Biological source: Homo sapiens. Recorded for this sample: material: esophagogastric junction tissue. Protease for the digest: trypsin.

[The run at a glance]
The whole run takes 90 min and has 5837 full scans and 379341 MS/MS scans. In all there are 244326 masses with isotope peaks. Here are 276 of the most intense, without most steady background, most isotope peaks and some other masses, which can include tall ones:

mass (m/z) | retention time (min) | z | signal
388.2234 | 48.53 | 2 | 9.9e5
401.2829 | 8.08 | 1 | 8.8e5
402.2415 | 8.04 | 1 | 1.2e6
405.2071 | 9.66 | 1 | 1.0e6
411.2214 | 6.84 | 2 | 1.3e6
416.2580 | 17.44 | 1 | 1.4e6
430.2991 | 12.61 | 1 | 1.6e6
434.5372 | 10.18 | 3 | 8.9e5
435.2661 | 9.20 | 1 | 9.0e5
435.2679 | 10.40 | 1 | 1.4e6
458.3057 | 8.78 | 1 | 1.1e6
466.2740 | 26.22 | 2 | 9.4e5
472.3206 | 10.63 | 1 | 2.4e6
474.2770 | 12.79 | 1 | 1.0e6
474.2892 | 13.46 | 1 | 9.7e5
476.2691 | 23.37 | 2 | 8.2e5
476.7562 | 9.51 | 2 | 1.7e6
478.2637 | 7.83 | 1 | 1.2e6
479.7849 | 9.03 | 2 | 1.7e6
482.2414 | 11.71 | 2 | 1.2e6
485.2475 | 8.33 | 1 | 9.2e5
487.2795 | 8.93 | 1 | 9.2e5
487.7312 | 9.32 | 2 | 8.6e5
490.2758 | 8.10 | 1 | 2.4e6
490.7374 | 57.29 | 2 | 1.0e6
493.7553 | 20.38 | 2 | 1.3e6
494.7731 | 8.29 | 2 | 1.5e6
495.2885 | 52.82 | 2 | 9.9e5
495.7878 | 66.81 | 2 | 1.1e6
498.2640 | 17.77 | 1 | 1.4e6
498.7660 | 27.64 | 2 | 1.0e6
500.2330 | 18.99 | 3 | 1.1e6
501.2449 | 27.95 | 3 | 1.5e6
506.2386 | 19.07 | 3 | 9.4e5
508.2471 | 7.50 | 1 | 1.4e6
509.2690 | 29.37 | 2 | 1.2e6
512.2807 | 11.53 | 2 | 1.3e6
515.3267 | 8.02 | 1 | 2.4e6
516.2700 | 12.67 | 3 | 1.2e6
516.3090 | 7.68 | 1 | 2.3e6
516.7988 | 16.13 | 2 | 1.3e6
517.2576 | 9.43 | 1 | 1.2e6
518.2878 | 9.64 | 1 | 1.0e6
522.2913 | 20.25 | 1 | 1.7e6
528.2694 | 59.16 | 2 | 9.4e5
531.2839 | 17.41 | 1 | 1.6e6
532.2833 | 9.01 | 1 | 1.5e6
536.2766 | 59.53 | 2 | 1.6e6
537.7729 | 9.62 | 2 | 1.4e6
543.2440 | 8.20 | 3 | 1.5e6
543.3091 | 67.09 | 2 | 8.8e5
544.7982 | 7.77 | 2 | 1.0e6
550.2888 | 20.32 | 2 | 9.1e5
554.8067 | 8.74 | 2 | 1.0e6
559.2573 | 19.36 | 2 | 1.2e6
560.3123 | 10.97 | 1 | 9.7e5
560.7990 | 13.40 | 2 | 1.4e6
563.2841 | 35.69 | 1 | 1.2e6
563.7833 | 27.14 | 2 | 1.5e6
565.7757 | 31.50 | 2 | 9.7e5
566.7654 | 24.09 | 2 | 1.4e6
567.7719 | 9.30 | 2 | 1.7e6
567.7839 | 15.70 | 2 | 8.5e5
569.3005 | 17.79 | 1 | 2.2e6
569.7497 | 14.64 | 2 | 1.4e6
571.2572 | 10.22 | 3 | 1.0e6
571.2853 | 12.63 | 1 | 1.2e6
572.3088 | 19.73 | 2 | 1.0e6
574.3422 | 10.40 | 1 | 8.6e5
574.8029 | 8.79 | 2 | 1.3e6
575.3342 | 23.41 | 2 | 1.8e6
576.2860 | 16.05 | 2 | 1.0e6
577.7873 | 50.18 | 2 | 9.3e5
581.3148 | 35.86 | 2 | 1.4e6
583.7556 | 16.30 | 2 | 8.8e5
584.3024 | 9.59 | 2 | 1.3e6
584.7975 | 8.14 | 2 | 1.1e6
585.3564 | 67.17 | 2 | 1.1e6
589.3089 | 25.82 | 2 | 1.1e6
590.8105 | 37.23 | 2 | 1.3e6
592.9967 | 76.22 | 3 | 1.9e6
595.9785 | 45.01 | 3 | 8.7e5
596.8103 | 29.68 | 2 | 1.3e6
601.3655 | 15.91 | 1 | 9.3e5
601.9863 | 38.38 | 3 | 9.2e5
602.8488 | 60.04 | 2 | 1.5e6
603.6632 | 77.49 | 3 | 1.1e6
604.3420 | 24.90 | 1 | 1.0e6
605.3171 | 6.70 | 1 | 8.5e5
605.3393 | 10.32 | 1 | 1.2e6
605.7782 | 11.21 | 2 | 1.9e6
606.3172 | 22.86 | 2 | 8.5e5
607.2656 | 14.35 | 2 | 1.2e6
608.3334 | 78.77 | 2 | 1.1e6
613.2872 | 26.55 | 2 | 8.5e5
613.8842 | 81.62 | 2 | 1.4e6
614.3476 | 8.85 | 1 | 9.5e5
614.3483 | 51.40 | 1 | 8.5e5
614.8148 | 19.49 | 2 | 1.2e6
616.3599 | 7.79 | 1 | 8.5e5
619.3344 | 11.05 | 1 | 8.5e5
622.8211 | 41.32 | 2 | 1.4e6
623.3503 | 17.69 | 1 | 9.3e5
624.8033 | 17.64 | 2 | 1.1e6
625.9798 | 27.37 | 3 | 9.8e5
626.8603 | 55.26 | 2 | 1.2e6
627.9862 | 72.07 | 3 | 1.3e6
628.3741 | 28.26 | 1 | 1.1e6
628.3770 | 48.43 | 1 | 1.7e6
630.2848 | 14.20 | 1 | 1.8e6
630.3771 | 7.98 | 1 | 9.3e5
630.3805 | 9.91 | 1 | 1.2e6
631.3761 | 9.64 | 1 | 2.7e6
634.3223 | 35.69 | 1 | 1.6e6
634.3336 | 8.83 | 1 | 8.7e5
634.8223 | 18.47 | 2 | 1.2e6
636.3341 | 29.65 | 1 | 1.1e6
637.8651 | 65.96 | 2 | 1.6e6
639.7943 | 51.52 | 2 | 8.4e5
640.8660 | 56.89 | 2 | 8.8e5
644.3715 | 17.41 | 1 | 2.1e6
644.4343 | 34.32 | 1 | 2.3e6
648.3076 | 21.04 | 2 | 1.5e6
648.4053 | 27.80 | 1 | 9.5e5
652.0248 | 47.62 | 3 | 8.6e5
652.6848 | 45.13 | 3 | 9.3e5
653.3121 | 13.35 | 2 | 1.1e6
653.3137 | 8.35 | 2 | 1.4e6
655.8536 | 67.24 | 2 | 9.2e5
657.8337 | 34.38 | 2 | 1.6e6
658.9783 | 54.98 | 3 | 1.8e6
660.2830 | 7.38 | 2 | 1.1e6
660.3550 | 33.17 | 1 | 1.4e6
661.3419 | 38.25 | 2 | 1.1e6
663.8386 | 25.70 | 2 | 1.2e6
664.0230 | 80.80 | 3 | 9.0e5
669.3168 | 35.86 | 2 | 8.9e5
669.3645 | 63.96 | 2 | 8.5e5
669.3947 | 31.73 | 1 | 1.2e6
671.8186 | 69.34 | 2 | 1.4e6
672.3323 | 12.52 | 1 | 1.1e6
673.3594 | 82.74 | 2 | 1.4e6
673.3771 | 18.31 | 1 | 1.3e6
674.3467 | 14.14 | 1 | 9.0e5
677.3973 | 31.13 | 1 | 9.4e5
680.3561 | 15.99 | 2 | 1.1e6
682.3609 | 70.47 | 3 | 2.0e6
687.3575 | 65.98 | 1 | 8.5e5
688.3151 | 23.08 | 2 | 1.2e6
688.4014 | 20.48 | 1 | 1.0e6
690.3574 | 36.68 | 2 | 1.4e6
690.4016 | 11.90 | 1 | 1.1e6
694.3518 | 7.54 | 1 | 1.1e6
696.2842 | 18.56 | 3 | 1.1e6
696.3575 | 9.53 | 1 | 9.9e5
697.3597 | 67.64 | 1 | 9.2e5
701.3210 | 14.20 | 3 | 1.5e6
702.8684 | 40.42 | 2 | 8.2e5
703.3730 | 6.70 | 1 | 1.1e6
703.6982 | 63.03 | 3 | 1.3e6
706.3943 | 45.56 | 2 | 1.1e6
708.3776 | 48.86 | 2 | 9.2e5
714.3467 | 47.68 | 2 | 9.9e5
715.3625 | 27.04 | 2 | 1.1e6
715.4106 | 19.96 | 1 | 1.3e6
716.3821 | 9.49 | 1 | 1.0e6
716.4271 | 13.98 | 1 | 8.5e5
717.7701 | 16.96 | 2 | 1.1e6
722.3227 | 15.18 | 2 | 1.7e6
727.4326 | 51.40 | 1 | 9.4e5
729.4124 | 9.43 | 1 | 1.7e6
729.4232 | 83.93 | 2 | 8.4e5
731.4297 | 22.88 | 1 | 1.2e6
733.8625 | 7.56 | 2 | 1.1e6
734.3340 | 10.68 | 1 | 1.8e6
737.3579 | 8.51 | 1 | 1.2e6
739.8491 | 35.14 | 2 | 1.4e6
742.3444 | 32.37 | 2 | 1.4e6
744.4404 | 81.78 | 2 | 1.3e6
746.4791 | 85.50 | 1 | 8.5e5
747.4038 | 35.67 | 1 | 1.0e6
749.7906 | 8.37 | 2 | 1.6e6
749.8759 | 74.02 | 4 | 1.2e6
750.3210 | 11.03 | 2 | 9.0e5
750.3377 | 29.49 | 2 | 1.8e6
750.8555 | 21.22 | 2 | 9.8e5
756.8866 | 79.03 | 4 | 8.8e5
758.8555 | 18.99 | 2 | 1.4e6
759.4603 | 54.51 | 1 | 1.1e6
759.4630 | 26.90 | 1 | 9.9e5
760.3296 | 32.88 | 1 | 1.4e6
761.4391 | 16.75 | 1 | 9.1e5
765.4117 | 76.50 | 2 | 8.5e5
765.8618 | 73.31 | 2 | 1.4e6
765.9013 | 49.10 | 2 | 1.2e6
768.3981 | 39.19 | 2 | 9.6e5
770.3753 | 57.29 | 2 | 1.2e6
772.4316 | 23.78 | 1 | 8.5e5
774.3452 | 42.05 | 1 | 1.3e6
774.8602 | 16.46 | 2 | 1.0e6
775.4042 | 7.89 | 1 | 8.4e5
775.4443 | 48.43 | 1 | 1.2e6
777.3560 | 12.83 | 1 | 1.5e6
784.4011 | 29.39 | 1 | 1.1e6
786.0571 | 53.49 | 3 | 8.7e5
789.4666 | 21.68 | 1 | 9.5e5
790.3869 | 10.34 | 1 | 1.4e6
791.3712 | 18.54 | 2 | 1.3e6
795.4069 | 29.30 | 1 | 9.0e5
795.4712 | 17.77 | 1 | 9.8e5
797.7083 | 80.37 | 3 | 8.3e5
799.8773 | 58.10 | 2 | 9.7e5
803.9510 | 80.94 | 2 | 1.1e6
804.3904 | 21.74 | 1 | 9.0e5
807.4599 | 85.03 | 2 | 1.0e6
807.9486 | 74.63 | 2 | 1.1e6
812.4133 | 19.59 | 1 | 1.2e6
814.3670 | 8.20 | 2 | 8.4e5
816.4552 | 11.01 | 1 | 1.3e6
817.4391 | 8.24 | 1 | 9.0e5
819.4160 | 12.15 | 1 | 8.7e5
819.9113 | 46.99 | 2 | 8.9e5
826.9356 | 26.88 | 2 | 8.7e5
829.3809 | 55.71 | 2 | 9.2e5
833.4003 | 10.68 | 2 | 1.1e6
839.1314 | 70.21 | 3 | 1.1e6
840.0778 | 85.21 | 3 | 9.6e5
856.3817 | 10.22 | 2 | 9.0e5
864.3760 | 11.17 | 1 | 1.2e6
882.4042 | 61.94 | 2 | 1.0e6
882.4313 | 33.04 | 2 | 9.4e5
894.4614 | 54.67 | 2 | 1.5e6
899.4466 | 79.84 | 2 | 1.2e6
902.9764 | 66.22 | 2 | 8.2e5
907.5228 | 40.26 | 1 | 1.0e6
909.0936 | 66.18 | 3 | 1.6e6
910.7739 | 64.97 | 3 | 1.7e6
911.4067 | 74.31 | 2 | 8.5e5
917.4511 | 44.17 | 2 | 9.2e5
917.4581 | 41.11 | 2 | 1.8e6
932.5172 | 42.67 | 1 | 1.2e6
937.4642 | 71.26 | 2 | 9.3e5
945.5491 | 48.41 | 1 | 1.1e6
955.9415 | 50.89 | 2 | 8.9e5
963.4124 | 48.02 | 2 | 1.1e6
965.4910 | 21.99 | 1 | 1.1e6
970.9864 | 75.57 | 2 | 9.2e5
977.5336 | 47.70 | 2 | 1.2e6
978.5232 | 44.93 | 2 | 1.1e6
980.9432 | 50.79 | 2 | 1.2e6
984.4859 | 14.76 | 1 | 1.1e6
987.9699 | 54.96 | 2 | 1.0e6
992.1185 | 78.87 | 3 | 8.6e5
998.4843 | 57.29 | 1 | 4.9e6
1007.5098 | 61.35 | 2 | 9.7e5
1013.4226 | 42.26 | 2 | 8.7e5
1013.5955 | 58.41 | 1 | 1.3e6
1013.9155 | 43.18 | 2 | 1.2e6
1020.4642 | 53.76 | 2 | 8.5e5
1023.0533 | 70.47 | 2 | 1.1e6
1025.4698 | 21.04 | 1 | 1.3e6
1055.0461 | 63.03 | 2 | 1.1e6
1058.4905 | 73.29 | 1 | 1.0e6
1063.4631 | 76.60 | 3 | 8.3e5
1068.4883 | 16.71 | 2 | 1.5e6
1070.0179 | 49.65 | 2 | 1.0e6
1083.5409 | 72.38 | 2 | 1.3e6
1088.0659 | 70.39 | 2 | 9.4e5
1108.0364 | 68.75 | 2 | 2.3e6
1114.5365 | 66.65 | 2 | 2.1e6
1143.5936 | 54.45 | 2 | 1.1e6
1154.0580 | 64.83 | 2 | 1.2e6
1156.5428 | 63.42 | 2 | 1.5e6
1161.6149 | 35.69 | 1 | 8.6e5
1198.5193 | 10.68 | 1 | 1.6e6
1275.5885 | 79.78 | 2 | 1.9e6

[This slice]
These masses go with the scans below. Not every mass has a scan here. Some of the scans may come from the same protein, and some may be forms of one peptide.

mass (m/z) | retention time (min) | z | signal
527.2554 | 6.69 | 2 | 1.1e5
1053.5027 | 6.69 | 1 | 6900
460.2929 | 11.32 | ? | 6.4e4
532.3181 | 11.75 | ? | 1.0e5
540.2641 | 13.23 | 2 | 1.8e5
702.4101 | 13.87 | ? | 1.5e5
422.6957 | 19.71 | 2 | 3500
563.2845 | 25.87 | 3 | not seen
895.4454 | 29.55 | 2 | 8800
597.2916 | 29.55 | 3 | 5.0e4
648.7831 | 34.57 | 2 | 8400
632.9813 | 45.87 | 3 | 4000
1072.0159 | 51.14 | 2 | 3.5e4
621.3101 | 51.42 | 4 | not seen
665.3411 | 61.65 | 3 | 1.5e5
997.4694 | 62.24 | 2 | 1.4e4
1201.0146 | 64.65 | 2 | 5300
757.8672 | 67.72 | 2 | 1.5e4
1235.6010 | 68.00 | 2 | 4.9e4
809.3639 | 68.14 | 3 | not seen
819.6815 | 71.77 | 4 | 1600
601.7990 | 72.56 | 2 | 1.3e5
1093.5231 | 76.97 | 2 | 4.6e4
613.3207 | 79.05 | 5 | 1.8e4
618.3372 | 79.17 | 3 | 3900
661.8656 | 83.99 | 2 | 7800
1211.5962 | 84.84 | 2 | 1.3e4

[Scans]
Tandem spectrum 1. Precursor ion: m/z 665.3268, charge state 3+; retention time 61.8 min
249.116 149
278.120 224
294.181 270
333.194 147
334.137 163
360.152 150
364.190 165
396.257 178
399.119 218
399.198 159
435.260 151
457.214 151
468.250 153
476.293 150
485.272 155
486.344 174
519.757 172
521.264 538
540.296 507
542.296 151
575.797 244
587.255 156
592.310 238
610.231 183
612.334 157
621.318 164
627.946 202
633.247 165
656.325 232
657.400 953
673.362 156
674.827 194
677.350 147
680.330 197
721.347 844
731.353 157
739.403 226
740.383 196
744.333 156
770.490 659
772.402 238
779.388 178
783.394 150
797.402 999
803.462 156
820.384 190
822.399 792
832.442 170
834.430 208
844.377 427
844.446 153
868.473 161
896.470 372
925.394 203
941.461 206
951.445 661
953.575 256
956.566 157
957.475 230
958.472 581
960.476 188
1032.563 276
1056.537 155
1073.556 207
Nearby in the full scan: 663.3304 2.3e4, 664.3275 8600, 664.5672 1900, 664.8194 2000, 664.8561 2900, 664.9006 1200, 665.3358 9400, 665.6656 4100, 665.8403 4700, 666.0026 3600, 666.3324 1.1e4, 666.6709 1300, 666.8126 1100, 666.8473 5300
Candidate: PLTEVAEGVFETEAPGGYK
Reliability: almost certain
Lower-ranked matches: nothing close
Protein: Glyoxalase domain-containing protein 4 (GLOD4, Q9HC38)
Peak identities:
521.264 y5
592.310 y6
721.347 y7
822.399 y8
951.445 y9
540.296 b5
740.383 b7
797.402 b8
896.470 b9
294.181 b3-H2O
779.388 b8-H2O
868.473 a9

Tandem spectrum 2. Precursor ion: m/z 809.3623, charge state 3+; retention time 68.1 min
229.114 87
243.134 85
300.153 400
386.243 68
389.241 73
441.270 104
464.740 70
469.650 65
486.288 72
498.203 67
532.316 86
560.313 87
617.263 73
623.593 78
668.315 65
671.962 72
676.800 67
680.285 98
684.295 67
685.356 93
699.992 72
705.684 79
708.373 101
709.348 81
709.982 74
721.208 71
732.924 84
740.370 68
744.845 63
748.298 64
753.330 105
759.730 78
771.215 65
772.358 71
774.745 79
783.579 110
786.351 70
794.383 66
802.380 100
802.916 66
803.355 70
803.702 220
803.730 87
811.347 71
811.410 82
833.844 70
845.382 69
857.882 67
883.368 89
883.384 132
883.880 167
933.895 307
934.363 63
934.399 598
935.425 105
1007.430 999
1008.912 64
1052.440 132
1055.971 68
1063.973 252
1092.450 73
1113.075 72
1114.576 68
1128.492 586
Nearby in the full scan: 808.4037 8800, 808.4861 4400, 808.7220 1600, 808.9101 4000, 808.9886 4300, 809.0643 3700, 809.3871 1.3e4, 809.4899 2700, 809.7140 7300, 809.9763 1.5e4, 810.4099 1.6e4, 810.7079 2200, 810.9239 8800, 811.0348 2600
Candidate: AVEIFTTC(+57.02)AHMIC(+57.02)NMEELEK
Reliability: highly likely
Lower-ranked matches: nothing close
Protein: Importin-9 (IPO9, Q96P70)
Peak identities:
389.241 y3
1052.440 y8
883.368 y14(2+)
933.895 y15(2+)
1007.430 y16(2+)
1063.973 y17(2+)
1128.492 y18(2+)
300.153 b3
560.313 b5
532.316 a5
803.355 prec-H2O(3+)
243.134 EI internal
934.399 y15(2+) isotope

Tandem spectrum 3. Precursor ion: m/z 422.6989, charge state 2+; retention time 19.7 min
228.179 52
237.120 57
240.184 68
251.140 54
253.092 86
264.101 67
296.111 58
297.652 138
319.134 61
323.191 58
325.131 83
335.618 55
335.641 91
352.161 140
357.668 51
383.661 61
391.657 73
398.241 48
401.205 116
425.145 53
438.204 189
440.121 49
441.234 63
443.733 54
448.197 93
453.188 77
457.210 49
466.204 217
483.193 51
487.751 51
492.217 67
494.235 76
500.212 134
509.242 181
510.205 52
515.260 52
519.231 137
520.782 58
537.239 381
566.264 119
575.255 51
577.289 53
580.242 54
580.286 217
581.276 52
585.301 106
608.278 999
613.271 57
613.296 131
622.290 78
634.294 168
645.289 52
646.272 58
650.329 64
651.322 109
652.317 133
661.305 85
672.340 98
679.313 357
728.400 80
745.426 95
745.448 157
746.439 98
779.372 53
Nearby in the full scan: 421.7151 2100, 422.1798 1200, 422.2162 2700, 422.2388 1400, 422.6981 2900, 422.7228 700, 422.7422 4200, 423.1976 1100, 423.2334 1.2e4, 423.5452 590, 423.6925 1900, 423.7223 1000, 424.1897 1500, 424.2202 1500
Candidate: GGVDHAAAF
Reliability: highly likely
Lower-ranked matches: nothing close
Protein: Glyoxalase domain-containing protein 4 (GLOD4, Q9HC38)
Peak identities:
237.120 y2
466.204 b5
537.239 b6
608.278 b7
679.313 b8
613.271 y6-H2O
448.197 b5-H2O
519.231 b6-H2O
661.305 b8-H2O
509.242 a6
580.286 a7
651.322 a8
352.161 VDH internal

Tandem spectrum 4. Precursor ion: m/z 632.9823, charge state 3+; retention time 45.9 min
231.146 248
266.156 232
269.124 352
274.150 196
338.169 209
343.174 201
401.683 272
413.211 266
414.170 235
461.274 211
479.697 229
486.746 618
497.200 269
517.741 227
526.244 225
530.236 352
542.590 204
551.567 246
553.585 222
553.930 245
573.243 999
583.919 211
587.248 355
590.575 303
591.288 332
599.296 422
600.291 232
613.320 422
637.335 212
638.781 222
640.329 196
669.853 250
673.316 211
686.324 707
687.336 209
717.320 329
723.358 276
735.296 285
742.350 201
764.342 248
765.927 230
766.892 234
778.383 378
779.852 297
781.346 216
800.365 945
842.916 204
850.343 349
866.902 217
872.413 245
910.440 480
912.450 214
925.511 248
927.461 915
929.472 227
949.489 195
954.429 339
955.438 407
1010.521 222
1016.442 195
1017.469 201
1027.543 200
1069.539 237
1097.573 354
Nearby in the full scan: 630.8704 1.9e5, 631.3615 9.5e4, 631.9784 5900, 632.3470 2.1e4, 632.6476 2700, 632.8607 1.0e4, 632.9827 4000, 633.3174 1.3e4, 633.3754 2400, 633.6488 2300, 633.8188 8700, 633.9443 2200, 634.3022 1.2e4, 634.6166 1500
Candidate: AAAQGC(+57.02)LQAVQILC(+57.02)EHK
Reliability: almost certain
Lower-ranked matches: nothing close
Protein: Ankycorbin (RAI14, Q9P0K7)
Peak identities:
413.211 y3
573.243 y4
686.324 y5
927.461 y7
1097.573 y9
613.320 y10(2+)
669.853 y11(2+)
778.383 y13(2+)
800.365 b8
910.440 y7-NH3
866.902 b16-H2O(2+)

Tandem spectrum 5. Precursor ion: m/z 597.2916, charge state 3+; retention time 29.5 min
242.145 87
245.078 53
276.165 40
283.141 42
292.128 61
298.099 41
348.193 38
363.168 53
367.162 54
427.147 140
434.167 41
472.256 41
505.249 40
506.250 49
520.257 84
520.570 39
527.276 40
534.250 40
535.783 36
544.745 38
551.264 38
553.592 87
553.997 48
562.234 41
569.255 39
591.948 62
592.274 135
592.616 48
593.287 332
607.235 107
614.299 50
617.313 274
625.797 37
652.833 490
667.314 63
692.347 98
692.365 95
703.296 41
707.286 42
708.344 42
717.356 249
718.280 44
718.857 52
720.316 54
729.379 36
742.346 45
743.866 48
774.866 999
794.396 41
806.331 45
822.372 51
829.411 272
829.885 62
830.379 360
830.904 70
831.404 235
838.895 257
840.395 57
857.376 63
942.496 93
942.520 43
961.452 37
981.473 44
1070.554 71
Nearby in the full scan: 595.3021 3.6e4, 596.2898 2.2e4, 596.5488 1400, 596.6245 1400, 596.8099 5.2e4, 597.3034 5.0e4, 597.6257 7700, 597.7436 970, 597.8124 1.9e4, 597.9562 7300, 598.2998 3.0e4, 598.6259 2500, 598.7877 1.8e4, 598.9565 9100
Candidate: LQDEAYQLHVSTETR
Reliability: almost certain
Lower-ranked matches: nothing close
Protein: Isoform 15 of Dystrobrevin alpha (DTNA, Q9Y4J8-15)
Peak identities:
276.165 y2
506.250 y4
593.287 y5
692.365 y6
829.411 y7
942.496 y8
1070.554 y9
535.783 y9(2+)
617.313 y10(2+)
652.833 y11(2+)
717.356 y12(2+)
774.866 y13(2+)
838.895 y14(2+)
720.316 b6
961.452 b8
527.276 y9-NH3(2+)
708.344 y12-H2O(2+)
829.885 y14-H2O(2+)
703.296 b6-NH3
245.078 DE internal
292.128 YQ internal
363.168 AYQ internal

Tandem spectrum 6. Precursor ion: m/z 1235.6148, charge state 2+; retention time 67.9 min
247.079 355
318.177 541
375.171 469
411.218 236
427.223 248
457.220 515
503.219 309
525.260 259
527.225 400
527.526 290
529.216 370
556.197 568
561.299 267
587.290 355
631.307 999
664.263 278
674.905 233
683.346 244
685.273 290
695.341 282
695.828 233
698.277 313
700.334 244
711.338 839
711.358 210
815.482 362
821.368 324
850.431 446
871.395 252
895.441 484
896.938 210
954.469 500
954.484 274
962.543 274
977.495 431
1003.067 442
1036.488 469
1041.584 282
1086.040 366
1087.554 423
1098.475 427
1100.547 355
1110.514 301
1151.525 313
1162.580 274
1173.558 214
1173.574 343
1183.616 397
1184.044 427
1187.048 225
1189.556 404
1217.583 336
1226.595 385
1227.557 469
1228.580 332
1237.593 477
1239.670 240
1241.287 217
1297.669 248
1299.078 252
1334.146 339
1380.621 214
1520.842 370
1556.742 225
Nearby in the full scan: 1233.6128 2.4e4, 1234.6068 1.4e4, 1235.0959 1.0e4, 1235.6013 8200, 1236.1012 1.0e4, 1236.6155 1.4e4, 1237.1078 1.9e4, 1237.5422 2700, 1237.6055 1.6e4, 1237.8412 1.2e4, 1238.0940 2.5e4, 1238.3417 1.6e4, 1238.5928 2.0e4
Candidate: unidentified

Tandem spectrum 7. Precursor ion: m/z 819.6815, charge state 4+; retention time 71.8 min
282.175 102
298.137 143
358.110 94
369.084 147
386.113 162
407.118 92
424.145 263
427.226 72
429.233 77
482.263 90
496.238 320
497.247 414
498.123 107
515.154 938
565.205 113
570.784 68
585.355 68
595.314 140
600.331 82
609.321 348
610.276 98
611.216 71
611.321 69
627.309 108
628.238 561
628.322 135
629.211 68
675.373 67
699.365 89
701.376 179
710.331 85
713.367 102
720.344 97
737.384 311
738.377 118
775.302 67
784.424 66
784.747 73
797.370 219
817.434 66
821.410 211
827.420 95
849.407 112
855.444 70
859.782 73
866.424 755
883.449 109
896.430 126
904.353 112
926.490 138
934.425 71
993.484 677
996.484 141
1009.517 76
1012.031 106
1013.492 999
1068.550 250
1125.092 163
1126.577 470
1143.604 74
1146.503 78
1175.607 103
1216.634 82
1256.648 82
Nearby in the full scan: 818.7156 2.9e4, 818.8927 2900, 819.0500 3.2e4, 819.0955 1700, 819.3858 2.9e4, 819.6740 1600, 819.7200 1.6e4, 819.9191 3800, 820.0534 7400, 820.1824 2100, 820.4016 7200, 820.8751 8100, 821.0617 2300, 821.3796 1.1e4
Candidate: LSVEAQAQVTLN(+0.98)GVSKPEAVLFPVSDWHPR
Reliability: more likely than not
Lower-ranked matches: nothing close
Protein: Integrin alpha-5 (ITGA5, P08648), if the peptide is right
Peak identities:
595.314 y4
710.331 y5
797.370 y6
896.430 y7
993.484 y8
497.247 y8(2+)
570.784 y9(2+)
1068.550 y19(2+)
1125.092 y20(2+)
1175.607 y21(2+)
859.782 y23(3+)
883.449 y24(3+)
429.233 b4
628.322 b6
699.365 b7
827.420 b8
926.490 b9
1012.031 b20(2+)
1216.634 y22-NH3(2+)
482.263 b5-H2O
1009.517 b10-H2O
600.331 a6
298.137 PEA internal
427.226 QAQV internal

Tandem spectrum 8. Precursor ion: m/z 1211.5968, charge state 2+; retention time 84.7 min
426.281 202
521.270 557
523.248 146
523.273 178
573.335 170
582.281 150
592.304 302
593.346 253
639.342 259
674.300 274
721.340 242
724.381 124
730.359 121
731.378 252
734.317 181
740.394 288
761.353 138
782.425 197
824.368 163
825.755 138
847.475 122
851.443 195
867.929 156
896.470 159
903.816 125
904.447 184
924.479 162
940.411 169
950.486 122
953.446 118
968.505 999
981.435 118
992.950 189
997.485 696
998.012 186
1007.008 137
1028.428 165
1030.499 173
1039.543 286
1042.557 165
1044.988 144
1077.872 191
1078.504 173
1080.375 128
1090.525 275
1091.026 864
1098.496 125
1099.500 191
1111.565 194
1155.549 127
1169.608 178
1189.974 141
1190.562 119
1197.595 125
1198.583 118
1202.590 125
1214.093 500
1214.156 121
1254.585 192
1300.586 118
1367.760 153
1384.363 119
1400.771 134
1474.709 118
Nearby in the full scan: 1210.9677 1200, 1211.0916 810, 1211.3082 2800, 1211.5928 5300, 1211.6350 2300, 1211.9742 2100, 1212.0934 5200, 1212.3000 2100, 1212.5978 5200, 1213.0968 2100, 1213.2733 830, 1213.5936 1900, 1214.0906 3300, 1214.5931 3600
Relative to scan 1, this peptide measures about 428.22 Da heavier. Shared peaks include scan 1's y5, y6 and y7. Moved by the same mass: that scan's b5 to 968.505 (b8 here).
Candidate: LEWPLTEVAEGVFETEAPGGYK
Reliability: almost certain
Lower-ranked matches: nothing close
Protein: Glyoxalase domain-containing protein 4 (GLOD4, Q9HC38)
Peak identities:
521.270 y5
592.304 y6
721.340 y7
1098.496 y10
1197.595 y11
1254.585 y12
997.485 y19(2+)
1090.525 y20(2+)
639.342 b5
740.394 b6
968.505 b8
1039.543 b9
950.486 b8-H2O
1202.590 prec-H2O(2+)

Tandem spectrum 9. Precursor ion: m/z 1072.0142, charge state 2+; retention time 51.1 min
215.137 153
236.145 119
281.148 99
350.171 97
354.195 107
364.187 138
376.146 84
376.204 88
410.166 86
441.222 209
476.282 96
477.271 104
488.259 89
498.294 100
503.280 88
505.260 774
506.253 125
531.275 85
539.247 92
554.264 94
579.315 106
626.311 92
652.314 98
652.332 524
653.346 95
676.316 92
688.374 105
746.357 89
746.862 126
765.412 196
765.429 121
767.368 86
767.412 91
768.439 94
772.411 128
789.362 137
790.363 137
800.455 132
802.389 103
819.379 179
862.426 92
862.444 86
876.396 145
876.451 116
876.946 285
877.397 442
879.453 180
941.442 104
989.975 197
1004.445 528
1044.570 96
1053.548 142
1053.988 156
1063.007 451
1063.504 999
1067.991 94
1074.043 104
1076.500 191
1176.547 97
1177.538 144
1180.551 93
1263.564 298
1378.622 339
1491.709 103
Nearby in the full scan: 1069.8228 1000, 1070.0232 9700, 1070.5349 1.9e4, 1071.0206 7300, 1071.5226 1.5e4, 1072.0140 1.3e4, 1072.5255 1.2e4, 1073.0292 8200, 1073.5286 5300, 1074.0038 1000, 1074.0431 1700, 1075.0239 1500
Candidate: no reliable match
Some peaks fit a peptide that may have been co-isolated: YVELFLNSTAGASGGAYEHR/2 at m/z 1071.51, with y3 441.222, b5 652.332, y7 789.362, y8 876.396, y12 1176.547, y13 1263.564

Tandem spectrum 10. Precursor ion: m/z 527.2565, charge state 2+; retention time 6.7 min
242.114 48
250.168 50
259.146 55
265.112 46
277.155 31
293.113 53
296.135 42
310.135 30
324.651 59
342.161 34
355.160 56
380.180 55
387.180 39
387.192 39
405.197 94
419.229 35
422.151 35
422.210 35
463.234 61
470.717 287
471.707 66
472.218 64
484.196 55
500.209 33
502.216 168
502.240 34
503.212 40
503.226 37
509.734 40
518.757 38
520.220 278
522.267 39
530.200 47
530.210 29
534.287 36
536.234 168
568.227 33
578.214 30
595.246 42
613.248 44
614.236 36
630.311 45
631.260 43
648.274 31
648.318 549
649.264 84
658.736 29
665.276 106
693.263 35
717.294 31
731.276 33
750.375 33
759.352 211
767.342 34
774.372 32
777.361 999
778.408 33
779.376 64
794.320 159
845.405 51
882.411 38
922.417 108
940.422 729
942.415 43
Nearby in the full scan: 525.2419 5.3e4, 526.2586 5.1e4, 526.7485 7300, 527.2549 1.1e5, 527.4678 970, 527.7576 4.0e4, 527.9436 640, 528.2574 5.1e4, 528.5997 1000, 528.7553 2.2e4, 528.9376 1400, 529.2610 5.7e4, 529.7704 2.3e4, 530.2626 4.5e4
Candidate: IYEKDEEK
Reliability: almost certain
Lower-ranked matches: nothing close
Protein: Glyoxalase domain-containing protein 4 (GLOD4, Q9HC38)
Peak identities:
405.197 y3
520.220 y4
648.318 y5
777.361 y6
940.422 y7
470.717 y7(2+)
277.155 b2
534.287 b4
387.192 y3-H2O
502.216 y4-H2O
630.311 y5-H2O
759.352 y6-H2O
380.180 y6-H2O(2+)
922.417 y7-H2O
259.146 b2-H2O
293.113 YE internal
536.234 YEKD internal

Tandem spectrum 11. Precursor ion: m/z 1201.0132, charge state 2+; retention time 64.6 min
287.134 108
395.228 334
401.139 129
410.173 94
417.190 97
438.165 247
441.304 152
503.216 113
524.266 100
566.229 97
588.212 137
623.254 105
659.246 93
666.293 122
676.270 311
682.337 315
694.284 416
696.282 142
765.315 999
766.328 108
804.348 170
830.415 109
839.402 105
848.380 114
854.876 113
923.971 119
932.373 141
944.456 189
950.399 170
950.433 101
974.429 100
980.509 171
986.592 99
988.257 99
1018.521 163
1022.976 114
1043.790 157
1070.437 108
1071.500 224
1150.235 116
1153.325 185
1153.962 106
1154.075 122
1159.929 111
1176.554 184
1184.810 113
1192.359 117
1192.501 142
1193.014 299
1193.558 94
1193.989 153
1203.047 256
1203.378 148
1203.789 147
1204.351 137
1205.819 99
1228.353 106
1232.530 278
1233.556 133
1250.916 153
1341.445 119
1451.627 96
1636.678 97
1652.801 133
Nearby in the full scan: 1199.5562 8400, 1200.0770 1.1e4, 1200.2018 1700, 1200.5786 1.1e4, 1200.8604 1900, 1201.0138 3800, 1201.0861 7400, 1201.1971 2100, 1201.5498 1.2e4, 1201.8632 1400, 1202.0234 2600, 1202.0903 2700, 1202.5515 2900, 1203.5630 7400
Candidate: SDFSWAAGQGYC(+57.02)QGGFSAEFTK
Reliability: highly likely
Lower-ranked matches: nothing close
Protein: Integrin alpha-5 (ITGA5, P08648)
Peak identities:
395.228 y3
524.266 y4
682.337 y6
1071.500 y10
1451.627 y13
1636.678 y15
623.254 b5
694.284 b6
765.315 b7
950.399 b9
974.429 y18-NH3(2+)
676.270 b6-H2O
932.373 b9-H2O
1192.501 prec-NH3(2+)

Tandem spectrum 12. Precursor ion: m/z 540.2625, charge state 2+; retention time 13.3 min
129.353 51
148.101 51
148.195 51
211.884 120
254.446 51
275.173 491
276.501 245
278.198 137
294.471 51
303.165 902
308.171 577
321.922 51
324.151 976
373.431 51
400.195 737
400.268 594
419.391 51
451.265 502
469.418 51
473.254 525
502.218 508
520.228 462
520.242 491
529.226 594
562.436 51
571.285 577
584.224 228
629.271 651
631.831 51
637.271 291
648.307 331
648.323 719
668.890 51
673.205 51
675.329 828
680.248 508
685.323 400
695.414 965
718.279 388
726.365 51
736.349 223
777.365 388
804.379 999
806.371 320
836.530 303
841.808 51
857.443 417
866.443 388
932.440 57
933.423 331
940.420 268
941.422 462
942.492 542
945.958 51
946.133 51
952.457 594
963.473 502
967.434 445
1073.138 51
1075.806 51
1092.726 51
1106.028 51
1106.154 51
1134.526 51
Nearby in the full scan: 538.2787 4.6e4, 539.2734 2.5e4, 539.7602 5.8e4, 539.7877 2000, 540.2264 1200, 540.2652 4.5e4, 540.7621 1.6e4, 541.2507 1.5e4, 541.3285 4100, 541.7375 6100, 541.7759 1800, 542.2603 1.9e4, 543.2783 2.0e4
Relative to scan 10, this peptide measures about 26.01 Da heavier. Shared peaks include scan 10's y4, y5, y6 and y7.
Candidate: (+26.02)-IYEKDEEK
Reliability: more likely than not
Lower-ranked matches: nothing close
Protein: Glyoxalase domain-containing protein 4 (GLOD4, Q9HC38), if the peptide is right
Peak identities:
520.228 y4
648.323 y5
777.365 y6
940.420 y7
675.329 b5
804.379 b6
933.423 b7
502.218 y4-H2O
275.173 a2

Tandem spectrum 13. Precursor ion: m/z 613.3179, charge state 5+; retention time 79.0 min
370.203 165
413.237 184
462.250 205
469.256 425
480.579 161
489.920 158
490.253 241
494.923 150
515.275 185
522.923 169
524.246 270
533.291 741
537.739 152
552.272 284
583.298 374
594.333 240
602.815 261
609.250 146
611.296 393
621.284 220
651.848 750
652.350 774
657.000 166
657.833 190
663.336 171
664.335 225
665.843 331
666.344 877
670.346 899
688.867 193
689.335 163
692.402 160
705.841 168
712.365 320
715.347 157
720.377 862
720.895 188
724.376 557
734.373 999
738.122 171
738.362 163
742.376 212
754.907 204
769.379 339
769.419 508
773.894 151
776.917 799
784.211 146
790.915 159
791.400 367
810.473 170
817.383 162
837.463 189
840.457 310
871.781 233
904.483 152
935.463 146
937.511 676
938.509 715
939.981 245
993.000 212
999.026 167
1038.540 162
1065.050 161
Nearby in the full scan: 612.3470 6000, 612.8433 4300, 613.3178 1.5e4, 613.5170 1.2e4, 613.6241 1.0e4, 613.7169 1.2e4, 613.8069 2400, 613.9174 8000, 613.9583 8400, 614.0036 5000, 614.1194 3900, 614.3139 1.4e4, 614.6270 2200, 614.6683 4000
Candidate: no peptide assigned

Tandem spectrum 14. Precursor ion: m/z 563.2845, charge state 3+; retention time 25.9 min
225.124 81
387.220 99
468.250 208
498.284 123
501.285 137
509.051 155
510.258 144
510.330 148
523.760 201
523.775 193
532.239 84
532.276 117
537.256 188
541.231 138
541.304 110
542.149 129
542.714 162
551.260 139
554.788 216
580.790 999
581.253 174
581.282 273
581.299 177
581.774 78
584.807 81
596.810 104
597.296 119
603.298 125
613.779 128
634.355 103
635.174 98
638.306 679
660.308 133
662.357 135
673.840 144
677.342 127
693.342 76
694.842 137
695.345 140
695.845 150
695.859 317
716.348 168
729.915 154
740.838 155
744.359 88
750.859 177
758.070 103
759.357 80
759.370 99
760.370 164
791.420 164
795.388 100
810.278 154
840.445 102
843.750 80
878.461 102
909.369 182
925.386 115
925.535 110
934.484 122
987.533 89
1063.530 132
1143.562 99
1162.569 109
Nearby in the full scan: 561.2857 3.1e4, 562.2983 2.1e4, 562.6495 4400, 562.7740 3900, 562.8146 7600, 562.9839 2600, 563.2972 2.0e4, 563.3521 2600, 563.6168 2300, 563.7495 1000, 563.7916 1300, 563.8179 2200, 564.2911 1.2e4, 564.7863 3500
Candidate: GLELDPEGSLHHQQK
Reliability: almost certain
Lower-ranked matches: nothing close
Protein: Integrin alpha-5 (ITGA5, P08648)
Peak identities:
677.342 y5
934.484 y8
1063.530 y9
532.276 y9(2+)
580.790 y10(2+)
638.306 y11(2+)
694.842 y12(2+)
759.370 y13(2+)
660.308 y5-NH3
523.760 y9-NH3(2+)
1143.562 y10-NH3
750.859 y13-NH3(2+)
510.258 b5-H2O
695.345 y12(2+) isotope
695.845 y12(2+) 2nd isotope

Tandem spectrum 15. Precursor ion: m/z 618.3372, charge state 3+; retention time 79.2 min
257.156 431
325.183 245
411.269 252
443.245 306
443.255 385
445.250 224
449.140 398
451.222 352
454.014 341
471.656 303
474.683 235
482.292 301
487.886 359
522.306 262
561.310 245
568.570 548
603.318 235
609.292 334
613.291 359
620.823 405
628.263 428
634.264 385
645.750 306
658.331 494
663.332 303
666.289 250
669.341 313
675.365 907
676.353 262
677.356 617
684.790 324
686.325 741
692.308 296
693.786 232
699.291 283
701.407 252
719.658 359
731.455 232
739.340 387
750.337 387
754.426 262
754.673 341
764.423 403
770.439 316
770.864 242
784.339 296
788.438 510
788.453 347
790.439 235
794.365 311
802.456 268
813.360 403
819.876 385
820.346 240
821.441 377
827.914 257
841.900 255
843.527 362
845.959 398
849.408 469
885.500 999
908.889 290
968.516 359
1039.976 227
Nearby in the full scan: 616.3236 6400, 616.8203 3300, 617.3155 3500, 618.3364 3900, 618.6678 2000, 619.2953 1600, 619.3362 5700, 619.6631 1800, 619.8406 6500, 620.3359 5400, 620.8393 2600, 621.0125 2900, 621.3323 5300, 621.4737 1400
Candidate: SIHALEIGFPINC(+57.02)ILR
Reliability: highly likely
Lower-ranked matches: nothing close
Protein: Centrosomal protein of 120 kDa (CEP120, Q8N960)
Peak identities:
561.310 y4
675.365 y5
788.438 y6
885.500 y7
443.255 y7(2+)
522.306 b5
764.423 b7
821.441 b8
968.516 b9
658.331 y5-NH3

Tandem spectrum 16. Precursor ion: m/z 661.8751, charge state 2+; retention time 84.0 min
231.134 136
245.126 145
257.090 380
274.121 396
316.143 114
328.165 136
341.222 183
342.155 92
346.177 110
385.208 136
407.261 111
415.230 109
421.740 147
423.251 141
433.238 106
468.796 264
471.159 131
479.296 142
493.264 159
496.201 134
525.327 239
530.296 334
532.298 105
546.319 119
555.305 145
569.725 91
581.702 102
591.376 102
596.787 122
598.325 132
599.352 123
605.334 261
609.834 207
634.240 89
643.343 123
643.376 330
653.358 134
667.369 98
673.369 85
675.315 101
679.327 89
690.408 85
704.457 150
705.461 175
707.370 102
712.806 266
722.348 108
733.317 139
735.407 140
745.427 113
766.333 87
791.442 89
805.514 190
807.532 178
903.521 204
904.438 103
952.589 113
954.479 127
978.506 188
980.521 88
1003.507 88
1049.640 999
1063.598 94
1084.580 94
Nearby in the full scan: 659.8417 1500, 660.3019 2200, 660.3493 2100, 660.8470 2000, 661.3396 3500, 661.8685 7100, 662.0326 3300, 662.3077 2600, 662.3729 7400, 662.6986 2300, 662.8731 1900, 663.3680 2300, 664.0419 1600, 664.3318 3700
Candidate: IC(+57.02)PFTIAIFLK
Reliability: almost certain
Lower-ranked matches: nothing close
Protein: Importin-9 (IPO9, Q96P70)
Peak identities:
407.261 y3
591.376 y5
704.457 y6
805.514 y7
952.589 y8
1049.640 y9
525.327 y9(2+)
605.334 y10(2+)
274.121 b2
653.358 prec-NH3(2+)
328.165 PFT-H2O internal
346.177 PFT internal
530.296 PFTIA internal
643.376 PFTIAI internal

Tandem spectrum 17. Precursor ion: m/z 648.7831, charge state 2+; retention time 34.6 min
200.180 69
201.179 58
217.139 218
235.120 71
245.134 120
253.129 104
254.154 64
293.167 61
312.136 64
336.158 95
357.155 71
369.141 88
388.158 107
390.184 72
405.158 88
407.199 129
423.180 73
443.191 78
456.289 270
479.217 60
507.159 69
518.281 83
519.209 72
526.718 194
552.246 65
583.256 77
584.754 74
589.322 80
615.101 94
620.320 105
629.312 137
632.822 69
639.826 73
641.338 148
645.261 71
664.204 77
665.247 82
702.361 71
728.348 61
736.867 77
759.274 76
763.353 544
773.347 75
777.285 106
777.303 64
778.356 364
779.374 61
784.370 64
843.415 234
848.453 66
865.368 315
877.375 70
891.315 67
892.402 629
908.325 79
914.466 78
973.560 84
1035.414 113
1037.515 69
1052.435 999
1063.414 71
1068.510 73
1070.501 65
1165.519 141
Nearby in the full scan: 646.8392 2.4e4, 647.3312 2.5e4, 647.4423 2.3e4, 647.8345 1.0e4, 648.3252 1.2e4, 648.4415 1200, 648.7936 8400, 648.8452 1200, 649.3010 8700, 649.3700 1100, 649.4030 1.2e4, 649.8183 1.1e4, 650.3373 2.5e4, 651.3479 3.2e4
Candidate: MIC(+57.02)NMEELEK
Reliability: almost certain
Lower-ranked matches: nothing close
Protein: Importin-9 (IPO9, Q96P70)
Peak identities:
518.281 y4
778.356 y6
892.402 y7
1052.435 y8
526.718 y8(2+)
1165.519 y9
583.256 y9(2+)
245.134 b2
405.158 b3
519.209 b4
908.325 b7
629.312 y5-H2O
1035.414 y8-NH3
891.315 b7-NH3
217.139 a2

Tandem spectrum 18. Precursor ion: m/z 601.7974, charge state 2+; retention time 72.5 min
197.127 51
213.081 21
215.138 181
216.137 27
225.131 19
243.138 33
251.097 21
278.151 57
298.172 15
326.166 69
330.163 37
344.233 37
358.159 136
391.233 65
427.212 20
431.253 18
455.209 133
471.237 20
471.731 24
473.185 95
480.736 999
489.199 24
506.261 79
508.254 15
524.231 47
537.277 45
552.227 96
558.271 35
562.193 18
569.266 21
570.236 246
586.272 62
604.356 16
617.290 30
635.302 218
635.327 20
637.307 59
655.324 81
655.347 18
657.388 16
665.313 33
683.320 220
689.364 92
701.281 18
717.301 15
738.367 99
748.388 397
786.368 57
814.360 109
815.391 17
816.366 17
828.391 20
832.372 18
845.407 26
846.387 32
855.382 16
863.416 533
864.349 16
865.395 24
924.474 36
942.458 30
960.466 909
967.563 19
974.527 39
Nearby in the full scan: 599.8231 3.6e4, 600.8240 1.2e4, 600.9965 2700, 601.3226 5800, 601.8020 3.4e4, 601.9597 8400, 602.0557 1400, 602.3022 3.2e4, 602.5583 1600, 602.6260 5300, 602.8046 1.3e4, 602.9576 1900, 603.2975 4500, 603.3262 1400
Candidate: ELPDLEDLMK
Reliability: almost certain
Lower-ranked matches: nothing close
Protein: Glyoxalase domain-containing protein 4 (GLOD4, Q9HC38)
Peak identities:
278.151 y2
391.233 y3
506.261 y4
635.302 y5
748.388 y6
863.416 y7
960.466 y8
480.736 y8(2+)
537.277 y9(2+)
455.209 b4
617.290 y5-H2O
845.407 y7-H2O
846.387 y7-NH3
942.458 y8-H2O
471.731 y8-H2O(2+)
215.138 a2
326.166 LPD internal
358.159 DLE internal
473.185 DLED internal
489.199 EDLM internal
570.236 PDLED internal
683.320 PDLEDL internal

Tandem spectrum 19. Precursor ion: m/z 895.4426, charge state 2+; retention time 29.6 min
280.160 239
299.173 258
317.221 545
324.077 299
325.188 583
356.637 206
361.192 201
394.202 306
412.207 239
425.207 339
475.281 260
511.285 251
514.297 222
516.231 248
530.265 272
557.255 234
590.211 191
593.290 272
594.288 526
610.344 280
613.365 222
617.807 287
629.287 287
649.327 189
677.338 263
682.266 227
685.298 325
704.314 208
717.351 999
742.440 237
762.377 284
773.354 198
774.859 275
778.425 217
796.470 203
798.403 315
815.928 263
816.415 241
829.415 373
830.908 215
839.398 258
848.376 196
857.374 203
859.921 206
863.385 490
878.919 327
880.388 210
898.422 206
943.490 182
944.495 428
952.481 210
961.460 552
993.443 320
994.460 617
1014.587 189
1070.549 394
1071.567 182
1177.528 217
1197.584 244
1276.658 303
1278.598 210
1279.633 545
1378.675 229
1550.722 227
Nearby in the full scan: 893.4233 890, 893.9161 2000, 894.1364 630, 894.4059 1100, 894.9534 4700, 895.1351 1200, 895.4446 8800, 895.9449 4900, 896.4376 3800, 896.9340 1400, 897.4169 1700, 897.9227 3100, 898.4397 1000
The same neutral mass as scan 5, in a different charge state and at about the same time. The peaks in common include scan 5's b8, y5, y7, y9, y12(2+) and y13(2+).
Candidate: LQDEAYQLHVSTETR
Reliability: almost certain
Lower-ranked matches: nothing close
Protein: Isoform 15 of Dystrobrevin alpha (DTNA, Q9Y4J8-15)
Peak identities:
593.290 y5
829.415 y7
1070.549 y9
717.351 y12(2+)
774.859 y13(2+)
557.255 b5
848.376 b7
961.460 b8
1197.584 b10

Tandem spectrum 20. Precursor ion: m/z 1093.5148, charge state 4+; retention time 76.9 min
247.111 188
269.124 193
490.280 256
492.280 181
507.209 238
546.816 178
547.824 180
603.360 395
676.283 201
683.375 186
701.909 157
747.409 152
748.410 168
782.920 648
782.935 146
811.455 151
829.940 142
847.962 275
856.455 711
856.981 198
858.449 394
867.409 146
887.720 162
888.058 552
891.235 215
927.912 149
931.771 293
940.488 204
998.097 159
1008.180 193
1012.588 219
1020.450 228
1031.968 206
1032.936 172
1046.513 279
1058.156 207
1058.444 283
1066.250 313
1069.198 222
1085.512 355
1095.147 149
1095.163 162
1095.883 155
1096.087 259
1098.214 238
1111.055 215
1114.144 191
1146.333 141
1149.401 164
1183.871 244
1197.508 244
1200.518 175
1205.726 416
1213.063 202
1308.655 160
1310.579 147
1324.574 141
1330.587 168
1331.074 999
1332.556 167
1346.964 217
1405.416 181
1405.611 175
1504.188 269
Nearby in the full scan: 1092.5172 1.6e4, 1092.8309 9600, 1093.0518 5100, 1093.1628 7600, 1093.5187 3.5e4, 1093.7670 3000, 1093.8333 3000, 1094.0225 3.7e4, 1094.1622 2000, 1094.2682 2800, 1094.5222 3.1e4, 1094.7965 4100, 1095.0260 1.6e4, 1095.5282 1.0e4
Candidate: unknown

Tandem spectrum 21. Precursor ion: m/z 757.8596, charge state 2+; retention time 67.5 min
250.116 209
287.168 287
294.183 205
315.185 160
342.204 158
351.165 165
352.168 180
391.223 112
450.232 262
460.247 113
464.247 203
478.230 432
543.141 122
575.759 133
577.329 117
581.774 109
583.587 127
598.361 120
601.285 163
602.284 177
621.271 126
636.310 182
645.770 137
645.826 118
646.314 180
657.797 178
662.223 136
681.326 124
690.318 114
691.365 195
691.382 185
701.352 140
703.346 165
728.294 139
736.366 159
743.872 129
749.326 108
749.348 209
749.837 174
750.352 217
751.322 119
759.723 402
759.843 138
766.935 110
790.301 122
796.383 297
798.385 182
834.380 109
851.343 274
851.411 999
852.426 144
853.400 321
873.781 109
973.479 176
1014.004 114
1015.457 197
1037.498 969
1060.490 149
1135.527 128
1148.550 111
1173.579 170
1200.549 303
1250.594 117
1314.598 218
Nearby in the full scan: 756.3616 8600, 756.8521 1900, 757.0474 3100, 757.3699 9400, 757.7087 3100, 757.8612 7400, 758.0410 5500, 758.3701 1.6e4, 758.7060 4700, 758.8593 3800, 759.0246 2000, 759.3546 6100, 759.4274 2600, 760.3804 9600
Candidate: SLNYWC(+57.02)NLLGM(+15.99)K
Reliability: almost certain
Lower-ranked matches: nothing close
Protein: Glyoxalase domain-containing protein 4 (GLOD4, Q9HC38)
Peak identities:
351.165 y3
464.247 y4
577.329 y5
691.382 y6
851.411 y7
1037.498 y8
1200.549 y9
1314.598 y10
657.797 y10(2+)
478.230 b4
834.380 y7-NH3
1250.594 y10-CH4SO
287.168 a3
450.232 a4
749.348 prec-NH3(2+)

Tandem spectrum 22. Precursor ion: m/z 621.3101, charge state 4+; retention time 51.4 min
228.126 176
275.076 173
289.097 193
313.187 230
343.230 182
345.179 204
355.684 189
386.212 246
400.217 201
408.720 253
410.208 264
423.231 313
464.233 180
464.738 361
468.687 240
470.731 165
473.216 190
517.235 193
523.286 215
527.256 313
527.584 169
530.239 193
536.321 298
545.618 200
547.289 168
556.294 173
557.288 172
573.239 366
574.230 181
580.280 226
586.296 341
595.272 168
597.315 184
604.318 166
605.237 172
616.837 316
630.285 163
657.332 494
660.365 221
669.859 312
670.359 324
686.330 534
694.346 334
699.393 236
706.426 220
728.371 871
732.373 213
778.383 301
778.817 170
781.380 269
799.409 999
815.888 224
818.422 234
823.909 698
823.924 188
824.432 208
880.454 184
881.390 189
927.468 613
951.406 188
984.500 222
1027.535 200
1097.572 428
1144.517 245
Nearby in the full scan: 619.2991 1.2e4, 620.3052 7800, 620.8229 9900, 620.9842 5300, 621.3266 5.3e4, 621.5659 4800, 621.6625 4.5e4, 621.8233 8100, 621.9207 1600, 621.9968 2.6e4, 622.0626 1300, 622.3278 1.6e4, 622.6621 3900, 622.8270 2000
Compared with scan 4, the neutral mass is about 585.29 Da heavier. The peaks in common include scan 4's y4, y5, y9 and y11(2+).
Candidate: TALHYAAAQGC(+57.02)LQAVQILC(+57.02)EHK
Reliability: almost certain
Lower-ranked matches: nothing close
Protein: Ankycorbin (RAI14, Q9P0K7)
Peak identities:
573.239 y4
686.330 y5
1097.572 y9
669.859 y11(2+)
423.231 b4
586.296 b5
657.332 b6
728.371 b7
799.409 b8
927.468 b9
464.233 b9(2+)
984.500 b10
1144.517 b11
778.383 b15(2+)
604.318 y10-H2O(2+)
355.684 b7-H2O(2+)
313.187 LQA internal
473.216 C(+57.02)LQA internal
670.359 y11(2+) isotope

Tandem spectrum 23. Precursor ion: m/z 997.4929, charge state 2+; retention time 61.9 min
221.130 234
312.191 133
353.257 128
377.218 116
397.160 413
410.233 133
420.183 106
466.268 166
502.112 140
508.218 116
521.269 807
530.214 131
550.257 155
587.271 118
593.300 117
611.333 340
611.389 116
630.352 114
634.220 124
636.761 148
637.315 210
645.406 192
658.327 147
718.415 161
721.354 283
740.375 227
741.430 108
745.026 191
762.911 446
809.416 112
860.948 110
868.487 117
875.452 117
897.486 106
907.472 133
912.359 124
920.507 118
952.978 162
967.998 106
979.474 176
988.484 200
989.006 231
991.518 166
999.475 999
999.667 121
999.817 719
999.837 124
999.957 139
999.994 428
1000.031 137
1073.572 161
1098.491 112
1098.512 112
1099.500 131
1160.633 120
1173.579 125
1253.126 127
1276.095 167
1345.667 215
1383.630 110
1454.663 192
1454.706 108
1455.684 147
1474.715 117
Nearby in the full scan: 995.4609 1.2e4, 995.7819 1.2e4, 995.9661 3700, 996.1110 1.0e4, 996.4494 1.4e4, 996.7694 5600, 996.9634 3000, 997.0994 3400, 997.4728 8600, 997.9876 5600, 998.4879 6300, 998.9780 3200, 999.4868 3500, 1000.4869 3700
Same neutral mass as scan 1, at another charge and at about the same time. Recurring here: scan 1's b7, y5 and y7.
Candidate: PLTEVAEGVFETEAPGGYK
Reliability: more likely than not
Lower-ranked matches: nothing close
Protein: Glyoxalase domain-containing protein 4 (GLOD4, Q9HC38), if the peptide is right
Peak identities:
521.269 y5
721.354 y7
1098.512 y10
1383.630 y13
1454.663 y14
312.191 b3
611.333 b6
740.375 b7
1455.684 b14-H2O
988.484 prec-H2O(2+)

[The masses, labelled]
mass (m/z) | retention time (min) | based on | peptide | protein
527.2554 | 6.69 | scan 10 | IYEKDEEK | GLOD4
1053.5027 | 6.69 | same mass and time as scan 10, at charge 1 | IYEKDEEK | GLOD4
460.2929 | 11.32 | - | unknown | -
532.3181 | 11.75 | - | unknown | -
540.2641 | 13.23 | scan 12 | (+26.02)-IYEKDEEK (uncertain) | GLOD4, if the peptide is right
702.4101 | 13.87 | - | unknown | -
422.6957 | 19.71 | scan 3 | GGVDHAAAF | GLOD4
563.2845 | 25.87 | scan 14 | GLELDPEGSLHHQQK | ITGA5
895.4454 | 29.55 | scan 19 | LQDEAYQLHVSTETR | DTNA
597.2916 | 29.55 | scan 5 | LQDEAYQLHVSTETR | DTNA
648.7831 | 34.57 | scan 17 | MIC(+57.02)NMEELEK | IPO9
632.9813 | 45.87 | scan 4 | AAAQGC(+57.02)LQAVQILC(+57.02)EHK | RAI14
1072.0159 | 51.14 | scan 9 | unknown | -
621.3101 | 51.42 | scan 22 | TALHYAAAQGC(+57.02)LQAVQILC(+57.02)EHK | RAI14
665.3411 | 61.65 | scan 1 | PLTEVAEGVFETEAPGGYK | GLOD4
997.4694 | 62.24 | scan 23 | PLTEVAEGVFETEAPGGYK (uncertain) | GLOD4, if the peptide is right
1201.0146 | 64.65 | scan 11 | SDFSWAAGQGYC(+57.02)QGGFSAEFTK | ITGA5
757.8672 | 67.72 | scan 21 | SLNYWC(+57.02)NLLGM(+15.99)K | GLOD4
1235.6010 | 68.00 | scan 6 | unknown | -
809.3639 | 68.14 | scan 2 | AVEIFTTC(+57.02)AHMIC(+57.02)NMEELEK | IPO9
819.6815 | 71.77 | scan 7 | LSVEAQAQVTLN(+0.98)GVSKPEAVLFPVSDWHPR (uncertain) | ITGA5, if the peptide is right
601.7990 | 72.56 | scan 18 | ELPDLEDLMK | GLOD4
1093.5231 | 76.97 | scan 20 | unknown | -
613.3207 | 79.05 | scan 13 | unknown | -
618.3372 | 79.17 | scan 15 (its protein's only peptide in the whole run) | SIHALEIGFPINC(+57.02)ILR | CEP120 (rests on one peptide)
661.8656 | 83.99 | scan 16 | IC(+57.02)PFTIAIFLK | IPO9
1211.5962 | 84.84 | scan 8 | LEWPLTEVAEGVFETEAPGGYK | GLOD4

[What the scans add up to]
- Scans 1, 3, 8, 10, 18 and 21: 6 peptides of Glyoxalase domain-containing protein 4 (GLOD4, Q9HC38). These scans cover residues 118-139, 166-185, 206-214 and 225-234 of its 313 residues. Scans 12 and 23 may belong here too.
- Scans 2, 16 and 17: 3 peptides of Importin-9 (IPO9, Q96P70). These scans cover residues 211-230 and 605-615 of its 1041 residues.
- Scans 4 and 22: 2 peptides of Ankycorbin (RAI14, Q9P0K7). These scans cover residues 121-142 of its 980 residues.
- Scans 11 and 14: 2 peptides of Integrin alpha-5 (ITGA5, P08648). These scans cover residues 194-215 and 879-893 of its 1049 residues. Scan 7 may belong here too.